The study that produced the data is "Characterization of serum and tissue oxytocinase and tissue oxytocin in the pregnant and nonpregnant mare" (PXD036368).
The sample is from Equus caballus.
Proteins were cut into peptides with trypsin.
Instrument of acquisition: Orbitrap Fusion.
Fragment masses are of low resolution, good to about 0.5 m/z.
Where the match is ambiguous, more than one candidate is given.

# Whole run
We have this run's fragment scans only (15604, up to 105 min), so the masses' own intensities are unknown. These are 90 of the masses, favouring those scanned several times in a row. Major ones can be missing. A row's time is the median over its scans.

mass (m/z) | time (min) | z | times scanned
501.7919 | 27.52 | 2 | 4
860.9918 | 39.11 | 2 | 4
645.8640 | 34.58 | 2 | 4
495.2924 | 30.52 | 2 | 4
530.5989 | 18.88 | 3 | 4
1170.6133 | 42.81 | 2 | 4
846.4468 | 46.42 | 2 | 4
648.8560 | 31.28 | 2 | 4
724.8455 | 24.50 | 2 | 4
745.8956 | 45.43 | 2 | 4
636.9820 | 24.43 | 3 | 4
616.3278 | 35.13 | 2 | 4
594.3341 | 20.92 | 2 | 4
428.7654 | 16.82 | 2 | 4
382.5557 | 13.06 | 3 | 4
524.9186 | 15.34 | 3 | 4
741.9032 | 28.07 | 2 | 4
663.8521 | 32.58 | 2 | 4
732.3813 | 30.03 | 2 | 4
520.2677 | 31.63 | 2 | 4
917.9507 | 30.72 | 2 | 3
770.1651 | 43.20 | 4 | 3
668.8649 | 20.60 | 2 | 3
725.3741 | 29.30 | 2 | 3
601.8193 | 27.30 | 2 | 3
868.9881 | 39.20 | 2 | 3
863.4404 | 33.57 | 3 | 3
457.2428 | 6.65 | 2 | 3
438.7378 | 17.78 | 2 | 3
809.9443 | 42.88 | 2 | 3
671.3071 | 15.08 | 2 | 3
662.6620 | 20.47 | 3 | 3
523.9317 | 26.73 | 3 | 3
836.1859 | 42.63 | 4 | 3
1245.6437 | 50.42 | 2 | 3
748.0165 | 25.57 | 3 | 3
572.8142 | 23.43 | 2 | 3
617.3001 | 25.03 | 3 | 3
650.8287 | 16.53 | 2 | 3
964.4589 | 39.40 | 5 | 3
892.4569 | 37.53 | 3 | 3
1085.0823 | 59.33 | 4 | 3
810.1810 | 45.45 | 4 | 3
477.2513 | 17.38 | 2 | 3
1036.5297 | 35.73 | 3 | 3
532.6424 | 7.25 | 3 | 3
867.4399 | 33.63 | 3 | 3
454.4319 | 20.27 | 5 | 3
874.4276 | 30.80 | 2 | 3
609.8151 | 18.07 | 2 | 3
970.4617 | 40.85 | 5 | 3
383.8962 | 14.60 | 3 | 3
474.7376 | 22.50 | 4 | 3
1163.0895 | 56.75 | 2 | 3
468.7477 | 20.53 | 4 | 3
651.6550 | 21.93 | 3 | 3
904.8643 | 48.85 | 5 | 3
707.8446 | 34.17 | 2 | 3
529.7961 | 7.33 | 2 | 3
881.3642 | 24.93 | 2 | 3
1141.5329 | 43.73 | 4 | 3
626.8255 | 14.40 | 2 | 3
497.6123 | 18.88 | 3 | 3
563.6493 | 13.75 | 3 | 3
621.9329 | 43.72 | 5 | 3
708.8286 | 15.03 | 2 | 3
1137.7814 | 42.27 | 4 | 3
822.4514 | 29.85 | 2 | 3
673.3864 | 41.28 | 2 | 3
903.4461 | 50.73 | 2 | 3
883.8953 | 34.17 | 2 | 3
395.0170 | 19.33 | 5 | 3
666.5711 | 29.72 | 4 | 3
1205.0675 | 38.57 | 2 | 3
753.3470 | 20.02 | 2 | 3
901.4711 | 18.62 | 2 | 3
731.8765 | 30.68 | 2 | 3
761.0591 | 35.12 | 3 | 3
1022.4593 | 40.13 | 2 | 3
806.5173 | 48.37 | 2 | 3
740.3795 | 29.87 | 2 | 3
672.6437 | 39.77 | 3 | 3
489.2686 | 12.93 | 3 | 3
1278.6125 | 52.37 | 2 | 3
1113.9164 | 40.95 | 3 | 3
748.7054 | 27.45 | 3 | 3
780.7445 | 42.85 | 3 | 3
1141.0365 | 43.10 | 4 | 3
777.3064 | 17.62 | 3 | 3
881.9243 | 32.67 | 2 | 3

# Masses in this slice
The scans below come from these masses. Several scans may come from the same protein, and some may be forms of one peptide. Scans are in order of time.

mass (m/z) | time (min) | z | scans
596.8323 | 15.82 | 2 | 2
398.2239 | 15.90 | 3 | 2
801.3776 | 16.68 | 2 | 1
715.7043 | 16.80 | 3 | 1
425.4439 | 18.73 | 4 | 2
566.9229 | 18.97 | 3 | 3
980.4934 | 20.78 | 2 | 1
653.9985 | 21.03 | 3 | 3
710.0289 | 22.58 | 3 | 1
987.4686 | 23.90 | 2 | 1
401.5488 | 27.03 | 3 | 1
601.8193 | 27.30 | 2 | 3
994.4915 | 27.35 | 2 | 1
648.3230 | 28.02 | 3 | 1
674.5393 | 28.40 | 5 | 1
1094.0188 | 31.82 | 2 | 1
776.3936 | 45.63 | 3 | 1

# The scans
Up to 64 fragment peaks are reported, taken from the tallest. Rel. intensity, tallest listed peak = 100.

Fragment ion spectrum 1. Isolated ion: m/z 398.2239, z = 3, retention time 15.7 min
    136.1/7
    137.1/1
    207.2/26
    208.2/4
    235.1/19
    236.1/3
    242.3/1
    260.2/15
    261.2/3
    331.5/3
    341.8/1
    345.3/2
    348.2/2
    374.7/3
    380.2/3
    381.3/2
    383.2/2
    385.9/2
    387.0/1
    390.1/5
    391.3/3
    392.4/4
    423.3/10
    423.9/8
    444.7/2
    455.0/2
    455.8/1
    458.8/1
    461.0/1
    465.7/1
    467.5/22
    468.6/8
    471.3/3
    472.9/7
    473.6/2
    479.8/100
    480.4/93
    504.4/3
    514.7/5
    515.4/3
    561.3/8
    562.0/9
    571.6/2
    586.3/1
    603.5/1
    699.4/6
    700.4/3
Peak assignments:
m/z 479.8: y8^2
m/z 207.2: a2
m/z 467.5: b8^2
m/z 235.1: b2
m/z 260.2: y2
m/z 423.3: y7^2
m/z 561.3: y9^2
m/z 136.1: Imm-Y
m/z 504.4: y4
m/z 345.3: b6^2
Match: AYINKVEDLK [confident, 99%]
Protein: Acyl-CoA-binding protein (DBI, A0A5F5PJZ0)

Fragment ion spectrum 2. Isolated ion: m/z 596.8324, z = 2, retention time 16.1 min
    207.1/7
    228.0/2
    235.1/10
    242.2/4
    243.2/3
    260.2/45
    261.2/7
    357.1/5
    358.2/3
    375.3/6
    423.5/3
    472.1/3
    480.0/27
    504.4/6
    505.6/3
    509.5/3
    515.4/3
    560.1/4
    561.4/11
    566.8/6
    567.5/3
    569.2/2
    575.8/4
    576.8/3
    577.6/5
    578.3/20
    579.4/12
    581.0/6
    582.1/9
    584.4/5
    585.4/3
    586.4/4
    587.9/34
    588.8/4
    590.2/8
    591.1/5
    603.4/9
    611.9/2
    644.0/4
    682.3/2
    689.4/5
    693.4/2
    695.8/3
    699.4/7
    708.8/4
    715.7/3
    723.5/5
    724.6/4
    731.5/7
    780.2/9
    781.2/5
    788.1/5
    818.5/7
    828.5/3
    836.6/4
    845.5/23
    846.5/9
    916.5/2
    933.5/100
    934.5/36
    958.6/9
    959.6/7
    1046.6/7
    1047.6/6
The same neutral mass as scan 1, in a different charge state and at about the same time. The peaks in common include scan 1's b2, y2, y4, y8^2 and y9^2.
Peak assignments:
m/z 933.5: b8
m/z 260.2: y2
m/z 934.5: b8 13C
m/z 587.9: p-H2O^2
m/z 480.0: y8^2
m/z 845.5: y7
m/z 561.4: y9^2
m/z 235.1: b2
m/z 603.4: y5
m/z 958.6: y8
m/z 846.5: y7 13C
m/z 207.1: a2
m/z 818.5: b7
m/z 731.5: y6
m/z 1046.6: b9
m/z 504.4: y4
m/z 375.3: y3
m/z 689.4: b6
m/z 242.2: y2-H2O
m/z 586.4: y5-NH3
m/z 828.5: y7-NH3
m/z 916.5: b8-NH3
Match: AYINKVEDLK [confident, 99%]
Protein: Acyl-CoA-binding protein (DBI, A0A5F5PJZ0)

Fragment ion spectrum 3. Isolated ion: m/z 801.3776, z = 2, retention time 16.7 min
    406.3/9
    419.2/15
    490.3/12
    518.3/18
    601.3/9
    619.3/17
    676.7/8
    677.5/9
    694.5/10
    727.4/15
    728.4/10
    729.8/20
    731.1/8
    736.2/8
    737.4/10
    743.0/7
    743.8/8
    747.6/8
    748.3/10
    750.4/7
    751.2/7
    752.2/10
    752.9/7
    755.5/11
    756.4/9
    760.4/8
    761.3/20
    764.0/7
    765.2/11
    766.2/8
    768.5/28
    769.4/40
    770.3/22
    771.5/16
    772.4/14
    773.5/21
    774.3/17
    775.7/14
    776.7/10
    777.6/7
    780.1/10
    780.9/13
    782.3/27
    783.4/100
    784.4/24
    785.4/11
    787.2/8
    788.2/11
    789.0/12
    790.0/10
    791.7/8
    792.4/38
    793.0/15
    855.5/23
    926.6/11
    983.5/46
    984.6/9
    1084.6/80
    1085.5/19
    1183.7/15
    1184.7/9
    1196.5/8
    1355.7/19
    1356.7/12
Peak assignments:
m/z 1084.6: y11
m/z 983.5: y10
m/z 792.4: p-H2O^2
m/z 855.5: y8
m/z 1085.5: y11 13C
m/z 1355.7: y14
m/z 518.3: b5
m/z 619.3: b6
m/z 419.2: b4
m/z 727.4: y7
m/z 1183.7: y12
m/z 1356.7: y14 13C
m/z 490.3: a5
m/z 926.6: y9
m/z 984.6: y10 13C
m/z 1184.7: y12 13C
m/z 406.3: y4
m/z 601.3: b6-H2O
m/z 1196.5: b12
m/z 747.6: b8
Match: M[Oxidation]VGDVTGAQSYASTAK [confident, 99%]
Protein: Interferon-induced transmembrane protein 1-like (LOC100050797, A0A5F5PP62)

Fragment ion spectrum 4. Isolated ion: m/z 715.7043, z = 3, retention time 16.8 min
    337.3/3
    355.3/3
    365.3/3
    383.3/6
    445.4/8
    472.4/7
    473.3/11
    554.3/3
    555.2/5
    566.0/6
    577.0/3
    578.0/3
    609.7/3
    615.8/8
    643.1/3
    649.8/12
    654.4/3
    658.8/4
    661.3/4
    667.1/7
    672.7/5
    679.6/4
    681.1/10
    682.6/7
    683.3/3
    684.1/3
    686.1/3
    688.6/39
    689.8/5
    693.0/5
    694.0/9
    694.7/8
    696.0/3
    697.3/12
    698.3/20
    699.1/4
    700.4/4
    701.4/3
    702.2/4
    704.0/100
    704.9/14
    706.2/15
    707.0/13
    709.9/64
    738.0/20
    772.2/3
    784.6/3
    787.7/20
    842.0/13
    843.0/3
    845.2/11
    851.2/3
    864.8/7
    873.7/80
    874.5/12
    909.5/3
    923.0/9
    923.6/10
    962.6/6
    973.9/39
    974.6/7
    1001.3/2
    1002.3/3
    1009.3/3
Peak assignments:
m/z 873.7: y16^2
m/z 709.9: p-H2O^3
m/z 973.9: y18^2
m/z 738.0: y13^2
m/z 787.7: y14^2
m/z 842.0: b16-H2O^2
m/z 649.8: y18^3
m/z 845.2: y15^2
m/z 681.1: y12^2
m/z 923.0: y17^2
m/z 615.8: y17^3
m/z 445.4: y4
m/z 566.0: y10^2
Match: QATVGDVNTERPGM[Oxidation]LDLKGK [confident, 98%]
Protein: Acyl-CoA-binding protein (DBI, A0A5F5PJZ0)

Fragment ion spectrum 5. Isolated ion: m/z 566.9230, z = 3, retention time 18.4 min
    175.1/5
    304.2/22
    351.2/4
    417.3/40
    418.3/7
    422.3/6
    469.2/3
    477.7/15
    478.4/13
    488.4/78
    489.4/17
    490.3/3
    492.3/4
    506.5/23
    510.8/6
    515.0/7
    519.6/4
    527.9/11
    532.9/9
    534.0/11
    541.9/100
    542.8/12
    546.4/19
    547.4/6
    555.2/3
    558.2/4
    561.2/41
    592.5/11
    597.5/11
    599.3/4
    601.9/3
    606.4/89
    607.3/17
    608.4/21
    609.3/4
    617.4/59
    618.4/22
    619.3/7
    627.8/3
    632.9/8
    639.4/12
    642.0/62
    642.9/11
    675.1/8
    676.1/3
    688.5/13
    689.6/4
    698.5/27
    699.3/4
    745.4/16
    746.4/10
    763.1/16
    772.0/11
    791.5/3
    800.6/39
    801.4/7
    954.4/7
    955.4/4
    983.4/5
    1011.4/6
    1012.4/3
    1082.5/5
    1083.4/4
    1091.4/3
Peak assignments:
m/z 606.4: y9^2
m/z 488.4: b4
m/z 642.0: b10^2
m/z 617.4: y5-NH3
m/z 561.2: p-H2O^3
m/z 417.3: y3
m/z 698.5: b11^2
m/z 304.2: y2
m/z 618.4: y5-NH3 13C
m/z 489.4: b4 13C
m/z 763.1: b12^2 or y12-H2O^2
m/z 597.5: y9-H2O^2
m/z 772.0: y12^2
m/z 632.9: b10-H2O^2
m/z 418.3: y3 13C
m/z 983.4: y7
m/z 175.1: y1
m/z 492.3: y7^2
Match: RDDTDIYWC[Carbamidomethyl]GIER [leaning, 75%]
Protein: CD300 molecule like family member b (CD300LB, F6Q2F4), if the peptide is right

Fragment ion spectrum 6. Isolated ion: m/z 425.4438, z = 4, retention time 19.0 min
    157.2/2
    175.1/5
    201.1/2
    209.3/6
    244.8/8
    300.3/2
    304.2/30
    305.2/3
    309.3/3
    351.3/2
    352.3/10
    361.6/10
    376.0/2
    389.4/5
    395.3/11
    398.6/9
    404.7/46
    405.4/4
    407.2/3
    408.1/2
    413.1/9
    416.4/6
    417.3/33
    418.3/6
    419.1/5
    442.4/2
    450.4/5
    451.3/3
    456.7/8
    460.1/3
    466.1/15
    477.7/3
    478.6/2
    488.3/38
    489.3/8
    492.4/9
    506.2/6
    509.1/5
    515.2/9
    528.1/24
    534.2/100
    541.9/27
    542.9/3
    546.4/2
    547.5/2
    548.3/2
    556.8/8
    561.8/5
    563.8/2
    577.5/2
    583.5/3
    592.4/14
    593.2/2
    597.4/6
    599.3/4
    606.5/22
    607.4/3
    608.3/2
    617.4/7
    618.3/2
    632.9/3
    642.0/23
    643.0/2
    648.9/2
Peak assignments:
m/z 488.3: b4
m/z 417.3: y3
m/z 304.2: y2
m/z 642.0: b10^2
m/z 606.5: y9^2
m/z 492.4: y7^2
m/z 244.8: b4^2
m/z 489.3: b4 13C
m/z 418.3: y3 13C
m/z 175.1: y1
Match: RDDTDIYWC[Carbamidomethyl]GIER [leaning, 75%]
Protein: CD300 molecule like family member b (CD300LB, F6Q2F4), if the peptide is right

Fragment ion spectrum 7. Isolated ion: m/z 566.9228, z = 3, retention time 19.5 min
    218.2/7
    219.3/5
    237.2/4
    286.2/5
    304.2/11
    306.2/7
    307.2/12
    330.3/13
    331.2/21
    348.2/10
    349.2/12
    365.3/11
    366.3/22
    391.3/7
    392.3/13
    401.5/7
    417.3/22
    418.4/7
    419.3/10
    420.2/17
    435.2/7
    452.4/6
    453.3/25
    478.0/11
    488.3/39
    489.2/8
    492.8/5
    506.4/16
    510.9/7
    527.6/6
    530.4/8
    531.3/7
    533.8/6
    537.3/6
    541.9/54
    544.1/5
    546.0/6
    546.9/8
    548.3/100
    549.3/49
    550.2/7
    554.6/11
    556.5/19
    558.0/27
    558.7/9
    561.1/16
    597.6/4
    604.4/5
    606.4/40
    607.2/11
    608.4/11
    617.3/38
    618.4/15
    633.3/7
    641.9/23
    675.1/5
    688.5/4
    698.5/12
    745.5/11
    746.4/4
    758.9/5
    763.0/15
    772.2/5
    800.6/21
Peak assignments:
m/z 606.4: y9^2
m/z 488.3: b4
m/z 617.3: y5-NH3
m/z 641.9: b10^2
m/z 417.3: y3
m/z 561.1: p-H2O^3
m/z 618.4: y5-NH3 13C
m/z 763.0: b12^2 or y12-H2O^2
m/z 698.5: b11^2
m/z 304.2: y2
m/z 489.2: b4 13C
m/z 418.4: y3 13C
m/z 286.2: y2-H2O
Match: RDDTDIYWC[Carbamidomethyl]GIER [fairly confident, 85%]
Protein: CD300 molecule like family member b (CD300LB, F6Q2F4)

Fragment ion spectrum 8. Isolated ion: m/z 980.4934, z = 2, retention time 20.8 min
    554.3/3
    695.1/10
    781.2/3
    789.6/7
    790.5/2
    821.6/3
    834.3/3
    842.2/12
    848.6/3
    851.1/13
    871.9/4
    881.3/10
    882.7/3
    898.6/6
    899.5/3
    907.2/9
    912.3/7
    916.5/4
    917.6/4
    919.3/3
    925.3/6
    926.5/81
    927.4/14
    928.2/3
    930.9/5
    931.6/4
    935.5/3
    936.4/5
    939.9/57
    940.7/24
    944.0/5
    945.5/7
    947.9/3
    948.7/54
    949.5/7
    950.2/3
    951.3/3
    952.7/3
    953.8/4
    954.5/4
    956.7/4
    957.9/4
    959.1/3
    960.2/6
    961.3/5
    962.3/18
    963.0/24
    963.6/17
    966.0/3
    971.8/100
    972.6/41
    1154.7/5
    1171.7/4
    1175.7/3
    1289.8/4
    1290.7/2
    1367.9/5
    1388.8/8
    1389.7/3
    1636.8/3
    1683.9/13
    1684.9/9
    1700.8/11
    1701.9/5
Peak assignments:
m/z 971.8: p-H2O^2
m/z 1683.9: b16-NH3
m/z 851.1: b16^2
m/z 1700.8: b16
m/z 881.3: y16^2
m/z 695.1: y12^2
m/z 1684.9: b16-NH3 13C
m/z 1388.8: y12
m/z 945.5: y8
m/z 789.6: y7
m/z 1701.9: b16 13C
m/z 1154.7: b11-NH3
m/z 1171.7: b11
m/z 1289.8: y11
m/z 916.5: y17^2
m/z 1389.7: y12 13C
m/z 554.3: b6-H2O
m/z 1175.7: y10
m/z 1290.7: y11 13C
m/z 790.5: y7 13C
Match: QATVGDVNTERPGM[Oxidation]LDLK [confident, 98%]
Protein: Acyl-CoA-binding protein (DBI, A0A5F5PJZ0)

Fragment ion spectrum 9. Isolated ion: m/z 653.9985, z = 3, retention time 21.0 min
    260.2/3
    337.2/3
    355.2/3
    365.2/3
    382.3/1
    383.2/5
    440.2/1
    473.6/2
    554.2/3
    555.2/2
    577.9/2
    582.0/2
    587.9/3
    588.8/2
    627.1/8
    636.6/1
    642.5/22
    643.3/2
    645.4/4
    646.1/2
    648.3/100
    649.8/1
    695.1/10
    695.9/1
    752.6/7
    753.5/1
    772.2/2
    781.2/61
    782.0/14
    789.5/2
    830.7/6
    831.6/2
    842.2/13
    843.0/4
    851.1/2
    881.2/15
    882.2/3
The same neutral mass as scan 8, in a different charge state and at about the same time. Shared peaks include that scan's b16^2, y12^2 and y16^2.
Peak assignments:
m/z 648.3: p-H2O^3
m/z 781.2: y14^2
m/z 881.2: y16^2
m/z 842.2: b16-H2O^2
m/z 695.1: y12^2
m/z 752.6: y13^2
m/z 830.7: y15^2
m/z 383.2: b4-NH3
m/z 645.4: y11^2
m/z 260.2: y2
m/z 587.9: y16^3
m/z 851.1: b16^2
Match: QATVGDVNTERPGM[Oxidation]LDLK [confident, 98%]
Protein: Acyl-CoA-binding protein (DBI, A0A5F5PJZ0)

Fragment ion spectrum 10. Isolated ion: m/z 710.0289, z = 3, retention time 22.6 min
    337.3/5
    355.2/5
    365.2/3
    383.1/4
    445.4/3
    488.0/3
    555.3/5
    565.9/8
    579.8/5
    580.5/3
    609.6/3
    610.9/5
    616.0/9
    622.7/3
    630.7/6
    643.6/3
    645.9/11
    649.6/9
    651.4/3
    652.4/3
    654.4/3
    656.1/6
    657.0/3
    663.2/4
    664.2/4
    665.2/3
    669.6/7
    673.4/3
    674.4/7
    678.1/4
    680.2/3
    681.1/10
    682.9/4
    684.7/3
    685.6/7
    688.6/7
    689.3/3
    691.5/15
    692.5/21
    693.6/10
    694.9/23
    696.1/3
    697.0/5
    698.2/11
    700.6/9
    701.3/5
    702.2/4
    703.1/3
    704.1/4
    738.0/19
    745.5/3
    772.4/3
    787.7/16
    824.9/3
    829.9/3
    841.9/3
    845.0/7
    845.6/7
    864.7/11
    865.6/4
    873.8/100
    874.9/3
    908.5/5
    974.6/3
Relative to scan 4, the neutral mass is about 17.03 Da lighter. Shared peaks include scan 4's y4, y12^2, y13^2, y14^2, y16^2, y17^3 and y18^3.
Peak assignments:
m/z 873.8: y16^2
m/z 738.0: y13^2
m/z 787.7: y14^2
m/z 645.9: b13-H2O^2
m/z 864.7: y16-H2O^2
m/z 681.1: y12^2
m/z 649.6: y18^3
m/z 616.0: y17^3
m/z 555.3: b6
m/z 383.1: b4
m/z 654.4: b7
m/z 974.6: y9
m/z 445.4: y4
m/z 673.4: y6
Match: [Gln->pyro-Glu]-QATVGDVNTERPGM[Oxidation]LDLKGK [confident, 98%]
Protein: Acyl-CoA-binding protein (DBI, A0A5F5PJZ0)

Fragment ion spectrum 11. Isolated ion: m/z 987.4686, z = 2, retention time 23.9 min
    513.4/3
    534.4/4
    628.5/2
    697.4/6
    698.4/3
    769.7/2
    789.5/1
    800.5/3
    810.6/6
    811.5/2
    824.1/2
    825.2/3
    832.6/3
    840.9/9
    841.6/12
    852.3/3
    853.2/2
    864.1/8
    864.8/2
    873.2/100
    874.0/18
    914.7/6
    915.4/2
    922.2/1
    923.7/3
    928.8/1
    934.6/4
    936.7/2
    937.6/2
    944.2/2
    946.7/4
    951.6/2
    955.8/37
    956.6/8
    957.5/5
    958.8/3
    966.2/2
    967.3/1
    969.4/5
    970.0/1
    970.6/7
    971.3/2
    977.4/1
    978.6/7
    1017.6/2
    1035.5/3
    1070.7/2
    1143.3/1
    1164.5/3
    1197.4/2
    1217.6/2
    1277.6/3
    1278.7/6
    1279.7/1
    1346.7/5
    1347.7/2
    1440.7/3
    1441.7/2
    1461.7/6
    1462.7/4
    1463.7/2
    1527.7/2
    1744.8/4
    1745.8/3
Peak assignments:
m/z 873.2: y14^2
m/z 864.1: y14-H2O^2
m/z 978.6: p-H2O^2
m/z 1461.7: y11
m/z 697.4: y5
m/z 810.6: y6
m/z 1346.7: y10
m/z 1744.8: y14
m/z 1462.7: y11 13C
m/z 534.4: y4
m/z 1745.8: y14 13C
m/z 1164.5: b10
m/z 1277.6: b11
m/z 698.4: y5 13C
m/z 513.4: b5
m/z 1440.7: b12
m/z 1441.7: b12 13C
m/z 1347.7: y10 13C
m/z 811.5: y6 13C
m/z 1527.7: b13
Match: TKPADDEM[Oxidation]LFIYSHYK [confident, 99%]
Protein: Acyl-CoA-binding protein (DBI, A0A5F5PJZ0)

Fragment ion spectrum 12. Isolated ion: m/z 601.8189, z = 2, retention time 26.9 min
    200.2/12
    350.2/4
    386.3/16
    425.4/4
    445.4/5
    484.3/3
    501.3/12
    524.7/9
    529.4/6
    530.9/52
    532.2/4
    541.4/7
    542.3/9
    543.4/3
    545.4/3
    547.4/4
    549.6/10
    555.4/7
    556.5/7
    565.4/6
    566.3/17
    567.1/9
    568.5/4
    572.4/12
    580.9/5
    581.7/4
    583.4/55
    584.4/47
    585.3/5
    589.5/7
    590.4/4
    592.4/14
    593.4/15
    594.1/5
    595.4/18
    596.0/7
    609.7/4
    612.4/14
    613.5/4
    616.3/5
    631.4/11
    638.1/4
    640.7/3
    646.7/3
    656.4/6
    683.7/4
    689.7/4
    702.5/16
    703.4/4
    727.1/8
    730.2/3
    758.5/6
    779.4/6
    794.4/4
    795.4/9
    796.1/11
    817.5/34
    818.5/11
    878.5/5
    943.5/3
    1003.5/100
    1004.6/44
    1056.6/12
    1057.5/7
Peak assignments:
m/z 1003.5: y8
m/z 1004.6: y8 13C
m/z 817.5: y7
m/z 566.3: y9^2
m/z 386.3: b3
m/z 702.5: y6
m/z 572.4: b5
m/z 200.2: b2
m/z 1056.6: b9
m/z 501.3: b4
m/z 818.5: y7 13C
m/z 631.4: y5
m/z 555.4: b5-NH3
m/z 1057.5: b9 13C
m/z 758.5: b6
m/z 445.4: y4
m/z 703.4: y6 13C
m/z 943.5: b8
m/z 484.3: b4-NH3
Match: AKWDAWNALK [confident, 99%]
Protein: Acyl-CoA-binding protein (DBI, A0A5F5PJZ0)

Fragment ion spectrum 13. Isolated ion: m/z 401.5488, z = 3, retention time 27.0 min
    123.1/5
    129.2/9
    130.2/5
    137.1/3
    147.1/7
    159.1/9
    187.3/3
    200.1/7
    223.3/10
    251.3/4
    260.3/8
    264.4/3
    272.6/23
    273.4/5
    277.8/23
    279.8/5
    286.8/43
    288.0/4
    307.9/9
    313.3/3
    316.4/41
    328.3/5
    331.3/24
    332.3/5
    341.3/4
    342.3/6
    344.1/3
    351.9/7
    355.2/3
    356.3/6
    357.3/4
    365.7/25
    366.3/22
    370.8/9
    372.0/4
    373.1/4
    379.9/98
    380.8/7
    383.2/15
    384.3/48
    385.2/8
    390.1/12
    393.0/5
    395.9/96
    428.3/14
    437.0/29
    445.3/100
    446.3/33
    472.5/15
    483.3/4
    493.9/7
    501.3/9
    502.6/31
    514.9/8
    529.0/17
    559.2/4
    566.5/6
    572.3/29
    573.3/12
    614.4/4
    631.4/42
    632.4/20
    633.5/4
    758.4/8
Same neutral mass as scan 12, in a different charge state and at about the same time. Shared peaks include scan 12's b2, b4, b5, b6, y4, y5 and y9^2.
Peak assignments:
m/z 445.3: y4
m/z 379.9: b6^2
m/z 395.9: p-H2O^3
m/z 286.8: b5^2
m/z 631.4: y5
m/z 316.4: y5^2
m/z 446.3: y4 13C
m/z 502.6: y8^2
m/z 572.3: b5
m/z 437.0: b7^2
m/z 331.3: y3
m/z 277.8: b5-H2O^2
m/z 632.4: y5 13C
m/z 529.0: b9^2
m/z 472.5: b8^2
m/z 428.3: y4-NH3 or b7-NH3^2
m/z 573.3: b5 13C
m/z 223.3: y4^2
m/z 501.3: b4
m/z 370.8: b6-H2O^2
m/z 159.1: Imm-W
m/z 129.2: y1-H2O
m/z 260.3: y2
m/z 758.4: b6
m/z 351.9: y6^2
m/z 200.1: b2
m/z 147.1: y1
m/z 566.5: y9^2
m/z 614.4: y5-NH3
m/z 483.3: b4-H2O
m/z 313.3: y3-H2O
Match: AKWDAWNALK [confident, 99%]
Protein: Acyl-CoA-binding protein (DBI, A0A5F5PJZ0)

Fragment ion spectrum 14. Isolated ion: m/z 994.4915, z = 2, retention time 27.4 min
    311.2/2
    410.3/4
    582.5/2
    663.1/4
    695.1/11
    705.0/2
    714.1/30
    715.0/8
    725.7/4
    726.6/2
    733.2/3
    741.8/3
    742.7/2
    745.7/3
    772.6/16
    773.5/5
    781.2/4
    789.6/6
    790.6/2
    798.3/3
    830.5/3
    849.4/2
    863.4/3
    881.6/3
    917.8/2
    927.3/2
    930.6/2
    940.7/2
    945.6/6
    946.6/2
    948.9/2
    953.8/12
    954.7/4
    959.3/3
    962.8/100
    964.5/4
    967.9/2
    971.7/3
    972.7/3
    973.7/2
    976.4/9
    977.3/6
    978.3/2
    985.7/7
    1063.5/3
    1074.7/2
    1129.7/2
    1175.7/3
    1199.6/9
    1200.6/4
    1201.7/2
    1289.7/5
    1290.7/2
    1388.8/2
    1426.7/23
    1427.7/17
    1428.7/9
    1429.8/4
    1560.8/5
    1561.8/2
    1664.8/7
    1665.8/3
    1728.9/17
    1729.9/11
Relative to scan 9, the neutral mass is about 27.99 Da heavier. The peaks in common include that scan's y12^2, y14^2 and y15^2.
Peak assignments:
m/z 1728.9: b16
m/z 695.1: y12^2
m/z 1729.9: b16 13C
m/z 1199.6: b11
m/z 985.7: p-H2O^2
m/z 945.6: y8
m/z 789.6: y7
m/z 1560.8: y14
m/z 1289.7: y11
m/z 410.3: b4-H2O
m/z 781.2: y14^2
m/z 1200.6: b11 13C
m/z 830.5: y15^2
m/z 1175.7: y10
m/z 311.2: b3-H2O
m/z 1388.8: y12
m/z 790.6: y7 13C
m/z 1290.7: y11 13C
m/z 1561.8: y14 13C
m/z 946.6: y8 13C
m/z 1074.7: y9
Match: QAT[Formyl]VGDVNTERP[Oxidation]GMLDLK [tentative, 55%]; QAT[Formyl]VGDVNTERPGM[Oxidation]LDLK [doubtful, 30%]
Protein: Acyl-CoA-binding protein (DBI, A0A5F5PJZ0)

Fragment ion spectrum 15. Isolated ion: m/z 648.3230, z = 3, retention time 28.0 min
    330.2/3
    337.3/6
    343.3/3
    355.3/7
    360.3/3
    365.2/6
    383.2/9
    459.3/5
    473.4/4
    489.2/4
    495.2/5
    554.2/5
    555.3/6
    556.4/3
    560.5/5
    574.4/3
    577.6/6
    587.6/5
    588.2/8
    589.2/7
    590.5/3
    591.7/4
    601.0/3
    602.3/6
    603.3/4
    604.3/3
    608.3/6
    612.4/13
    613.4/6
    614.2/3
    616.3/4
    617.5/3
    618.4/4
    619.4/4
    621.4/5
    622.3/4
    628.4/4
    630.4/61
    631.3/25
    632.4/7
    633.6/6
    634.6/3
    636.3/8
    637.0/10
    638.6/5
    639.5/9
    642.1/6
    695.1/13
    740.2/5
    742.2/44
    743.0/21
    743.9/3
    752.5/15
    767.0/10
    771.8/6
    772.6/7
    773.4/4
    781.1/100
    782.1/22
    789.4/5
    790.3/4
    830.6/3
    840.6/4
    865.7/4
Relative to scan 9, this peptide measures about 17.03 Da lighter. Recurring here: that scan's y12^2, y13^2 and y14^2.
Peak assignments:
m/z 781.1: y14^2
m/z 752.5: y13^2
m/z 695.1: y12^2
m/z 383.2: b4
m/z 588.2: y10^2
m/z 555.3: b6
m/z 789.4: y7
Match: [Gln->pyro-Glu]-QATVGDVNTERPGM[Oxidation]LDLK [fairly confident, 85%]
Protein: Acyl-CoA-binding protein (DBI, A0A5F5PJZ0)

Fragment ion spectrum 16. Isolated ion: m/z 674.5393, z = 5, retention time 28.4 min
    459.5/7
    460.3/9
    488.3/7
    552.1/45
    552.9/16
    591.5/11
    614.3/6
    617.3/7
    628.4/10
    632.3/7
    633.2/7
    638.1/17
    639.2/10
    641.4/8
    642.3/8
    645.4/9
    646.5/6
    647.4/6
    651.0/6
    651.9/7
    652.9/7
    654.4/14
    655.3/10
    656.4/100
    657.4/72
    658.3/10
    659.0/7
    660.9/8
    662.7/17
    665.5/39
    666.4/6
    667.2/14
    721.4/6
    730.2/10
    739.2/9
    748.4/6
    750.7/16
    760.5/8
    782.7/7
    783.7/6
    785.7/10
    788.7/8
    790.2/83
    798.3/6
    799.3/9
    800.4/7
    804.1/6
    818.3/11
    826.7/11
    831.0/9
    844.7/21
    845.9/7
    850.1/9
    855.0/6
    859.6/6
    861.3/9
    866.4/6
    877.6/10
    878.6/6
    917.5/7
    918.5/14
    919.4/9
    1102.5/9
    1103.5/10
Peak assignments: -
Match: no confident match

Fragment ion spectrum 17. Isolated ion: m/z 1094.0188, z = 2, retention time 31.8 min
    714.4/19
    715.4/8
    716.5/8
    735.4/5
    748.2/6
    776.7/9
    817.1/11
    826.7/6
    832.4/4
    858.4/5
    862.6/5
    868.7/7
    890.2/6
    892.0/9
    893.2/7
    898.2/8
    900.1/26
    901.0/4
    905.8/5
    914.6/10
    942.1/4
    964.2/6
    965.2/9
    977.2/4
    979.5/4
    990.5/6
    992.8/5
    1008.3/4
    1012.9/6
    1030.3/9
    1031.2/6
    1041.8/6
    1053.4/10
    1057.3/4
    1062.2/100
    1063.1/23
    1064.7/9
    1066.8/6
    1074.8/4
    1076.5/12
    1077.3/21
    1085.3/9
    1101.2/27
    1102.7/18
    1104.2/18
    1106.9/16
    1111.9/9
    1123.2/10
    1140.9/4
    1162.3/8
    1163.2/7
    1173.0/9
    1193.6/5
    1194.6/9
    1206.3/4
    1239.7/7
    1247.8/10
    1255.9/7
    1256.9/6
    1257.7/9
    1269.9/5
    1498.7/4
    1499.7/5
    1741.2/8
Peak assignments:
m/z 1123.2: b10
m/z 1064.7: y10
m/z 1030.3: y19^2
m/z 1085.3: p-H2O^2
m/z 990.5: b9-H2O
m/z 1193.6: b11-NH3
m/z 862.6: y8
m/z 1499.7: y14 13C
m/z 1498.7: y14
m/z 1008.3: b9
Match: KADC[Carbamidomethyl]TITM[Oxidation]ADSDLLALM[Oxidation]TGK [fairly confident, 90%]
Protein: Sterol carrier protein 2 (SCP2, A0A9L0RZ58)

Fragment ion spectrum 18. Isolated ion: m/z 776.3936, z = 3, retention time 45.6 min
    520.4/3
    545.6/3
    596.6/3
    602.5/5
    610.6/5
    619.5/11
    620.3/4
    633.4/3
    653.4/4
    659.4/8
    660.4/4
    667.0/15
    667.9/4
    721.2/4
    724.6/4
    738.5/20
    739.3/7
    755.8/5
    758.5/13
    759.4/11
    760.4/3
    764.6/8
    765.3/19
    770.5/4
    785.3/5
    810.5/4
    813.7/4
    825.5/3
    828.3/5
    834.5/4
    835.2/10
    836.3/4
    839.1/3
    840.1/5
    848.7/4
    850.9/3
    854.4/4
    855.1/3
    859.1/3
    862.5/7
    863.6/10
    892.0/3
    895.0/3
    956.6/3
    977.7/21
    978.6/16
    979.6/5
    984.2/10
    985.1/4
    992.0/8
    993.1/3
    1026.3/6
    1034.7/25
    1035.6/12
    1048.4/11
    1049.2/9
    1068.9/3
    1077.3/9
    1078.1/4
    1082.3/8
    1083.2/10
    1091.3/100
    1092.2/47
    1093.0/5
Peak assignments:
m/z 1091.3: b21^2
m/z 1034.7: b20^2
m/z 977.7: y9
m/z 978.6: y9 13C
m/z 667.0: b13-H2O^2
m/z 984.2: b19^2
m/z 992.0: y19^2
m/z 862.5: b8
Match: SKEALMSDGKSSELSTDSITLK [tentative, 60%]
Protein: Dual specificity protein kinase TTK (TTK, A0A9L0RJ22), if the peptide is right

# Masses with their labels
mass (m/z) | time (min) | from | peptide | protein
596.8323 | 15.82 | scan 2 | AYINKVEDLK | DBI
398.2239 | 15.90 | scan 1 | AYINKVEDLK | DBI
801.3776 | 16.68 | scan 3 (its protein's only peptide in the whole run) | M[Oxidation]VGDVTGAQSYASTAK | Interferon-induced transmembrane protein 1-like (A0A5F5PP62) (rests on one peptide)
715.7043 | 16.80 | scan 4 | QATVGDVNTERPGM[Oxidation]LDLKGK | DBI
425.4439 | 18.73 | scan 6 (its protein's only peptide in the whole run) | RDDTDIYWC[Carbamidomethyl]GIER (uncertain) | CD300LB, if the peptide is right (rests on one peptide)
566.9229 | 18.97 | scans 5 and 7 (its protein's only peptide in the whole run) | RDDTDIYWC[Carbamidomethyl]GIER | CD300LB (rests on one peptide)
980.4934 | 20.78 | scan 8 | QATVGDVNTERPGM[Oxidation]LDLK | DBI
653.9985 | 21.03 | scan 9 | QATVGDVNTERPGM[Oxidation]LDLK | DBI
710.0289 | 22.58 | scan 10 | [Gln->pyro-Glu]-QATVGDVNTERPGM[Oxidation]LDLKGK | DBI
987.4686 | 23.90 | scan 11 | TKPADDEM[Oxidation]LFIYSHYK | DBI
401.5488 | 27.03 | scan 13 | AKWDAWNALK | DBI
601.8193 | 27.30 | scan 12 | AKWDAWNALK | DBI
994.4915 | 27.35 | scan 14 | QAT[Formyl]VGDVNTERP[Oxidation]GMLDLK (site uncertain) | DBI
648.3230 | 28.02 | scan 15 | [Gln->pyro-Glu]-QATVGDVNTERPGM[Oxidation]LDLK | DBI
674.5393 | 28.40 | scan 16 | unassigned | -
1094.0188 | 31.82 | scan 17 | KADC[Carbamidomethyl]TITM[Oxidation]ADSDLLALM[Oxidation]TGK | SCP2
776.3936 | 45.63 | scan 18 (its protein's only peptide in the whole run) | SKEALMSDGKSSELSTDSITLK (uncertain) | TTK, if the peptide is right (rests on one peptide)

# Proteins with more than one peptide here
- Scans 1, 2, 4, 8, 9, 10, 11, 12, 13, 14 and 15: 5 peptides of Acyl-CoA-binding protein (DBI, A0A5F5PJZ0). These scans cover residues 79-124 and 134-143 of its 148 residues.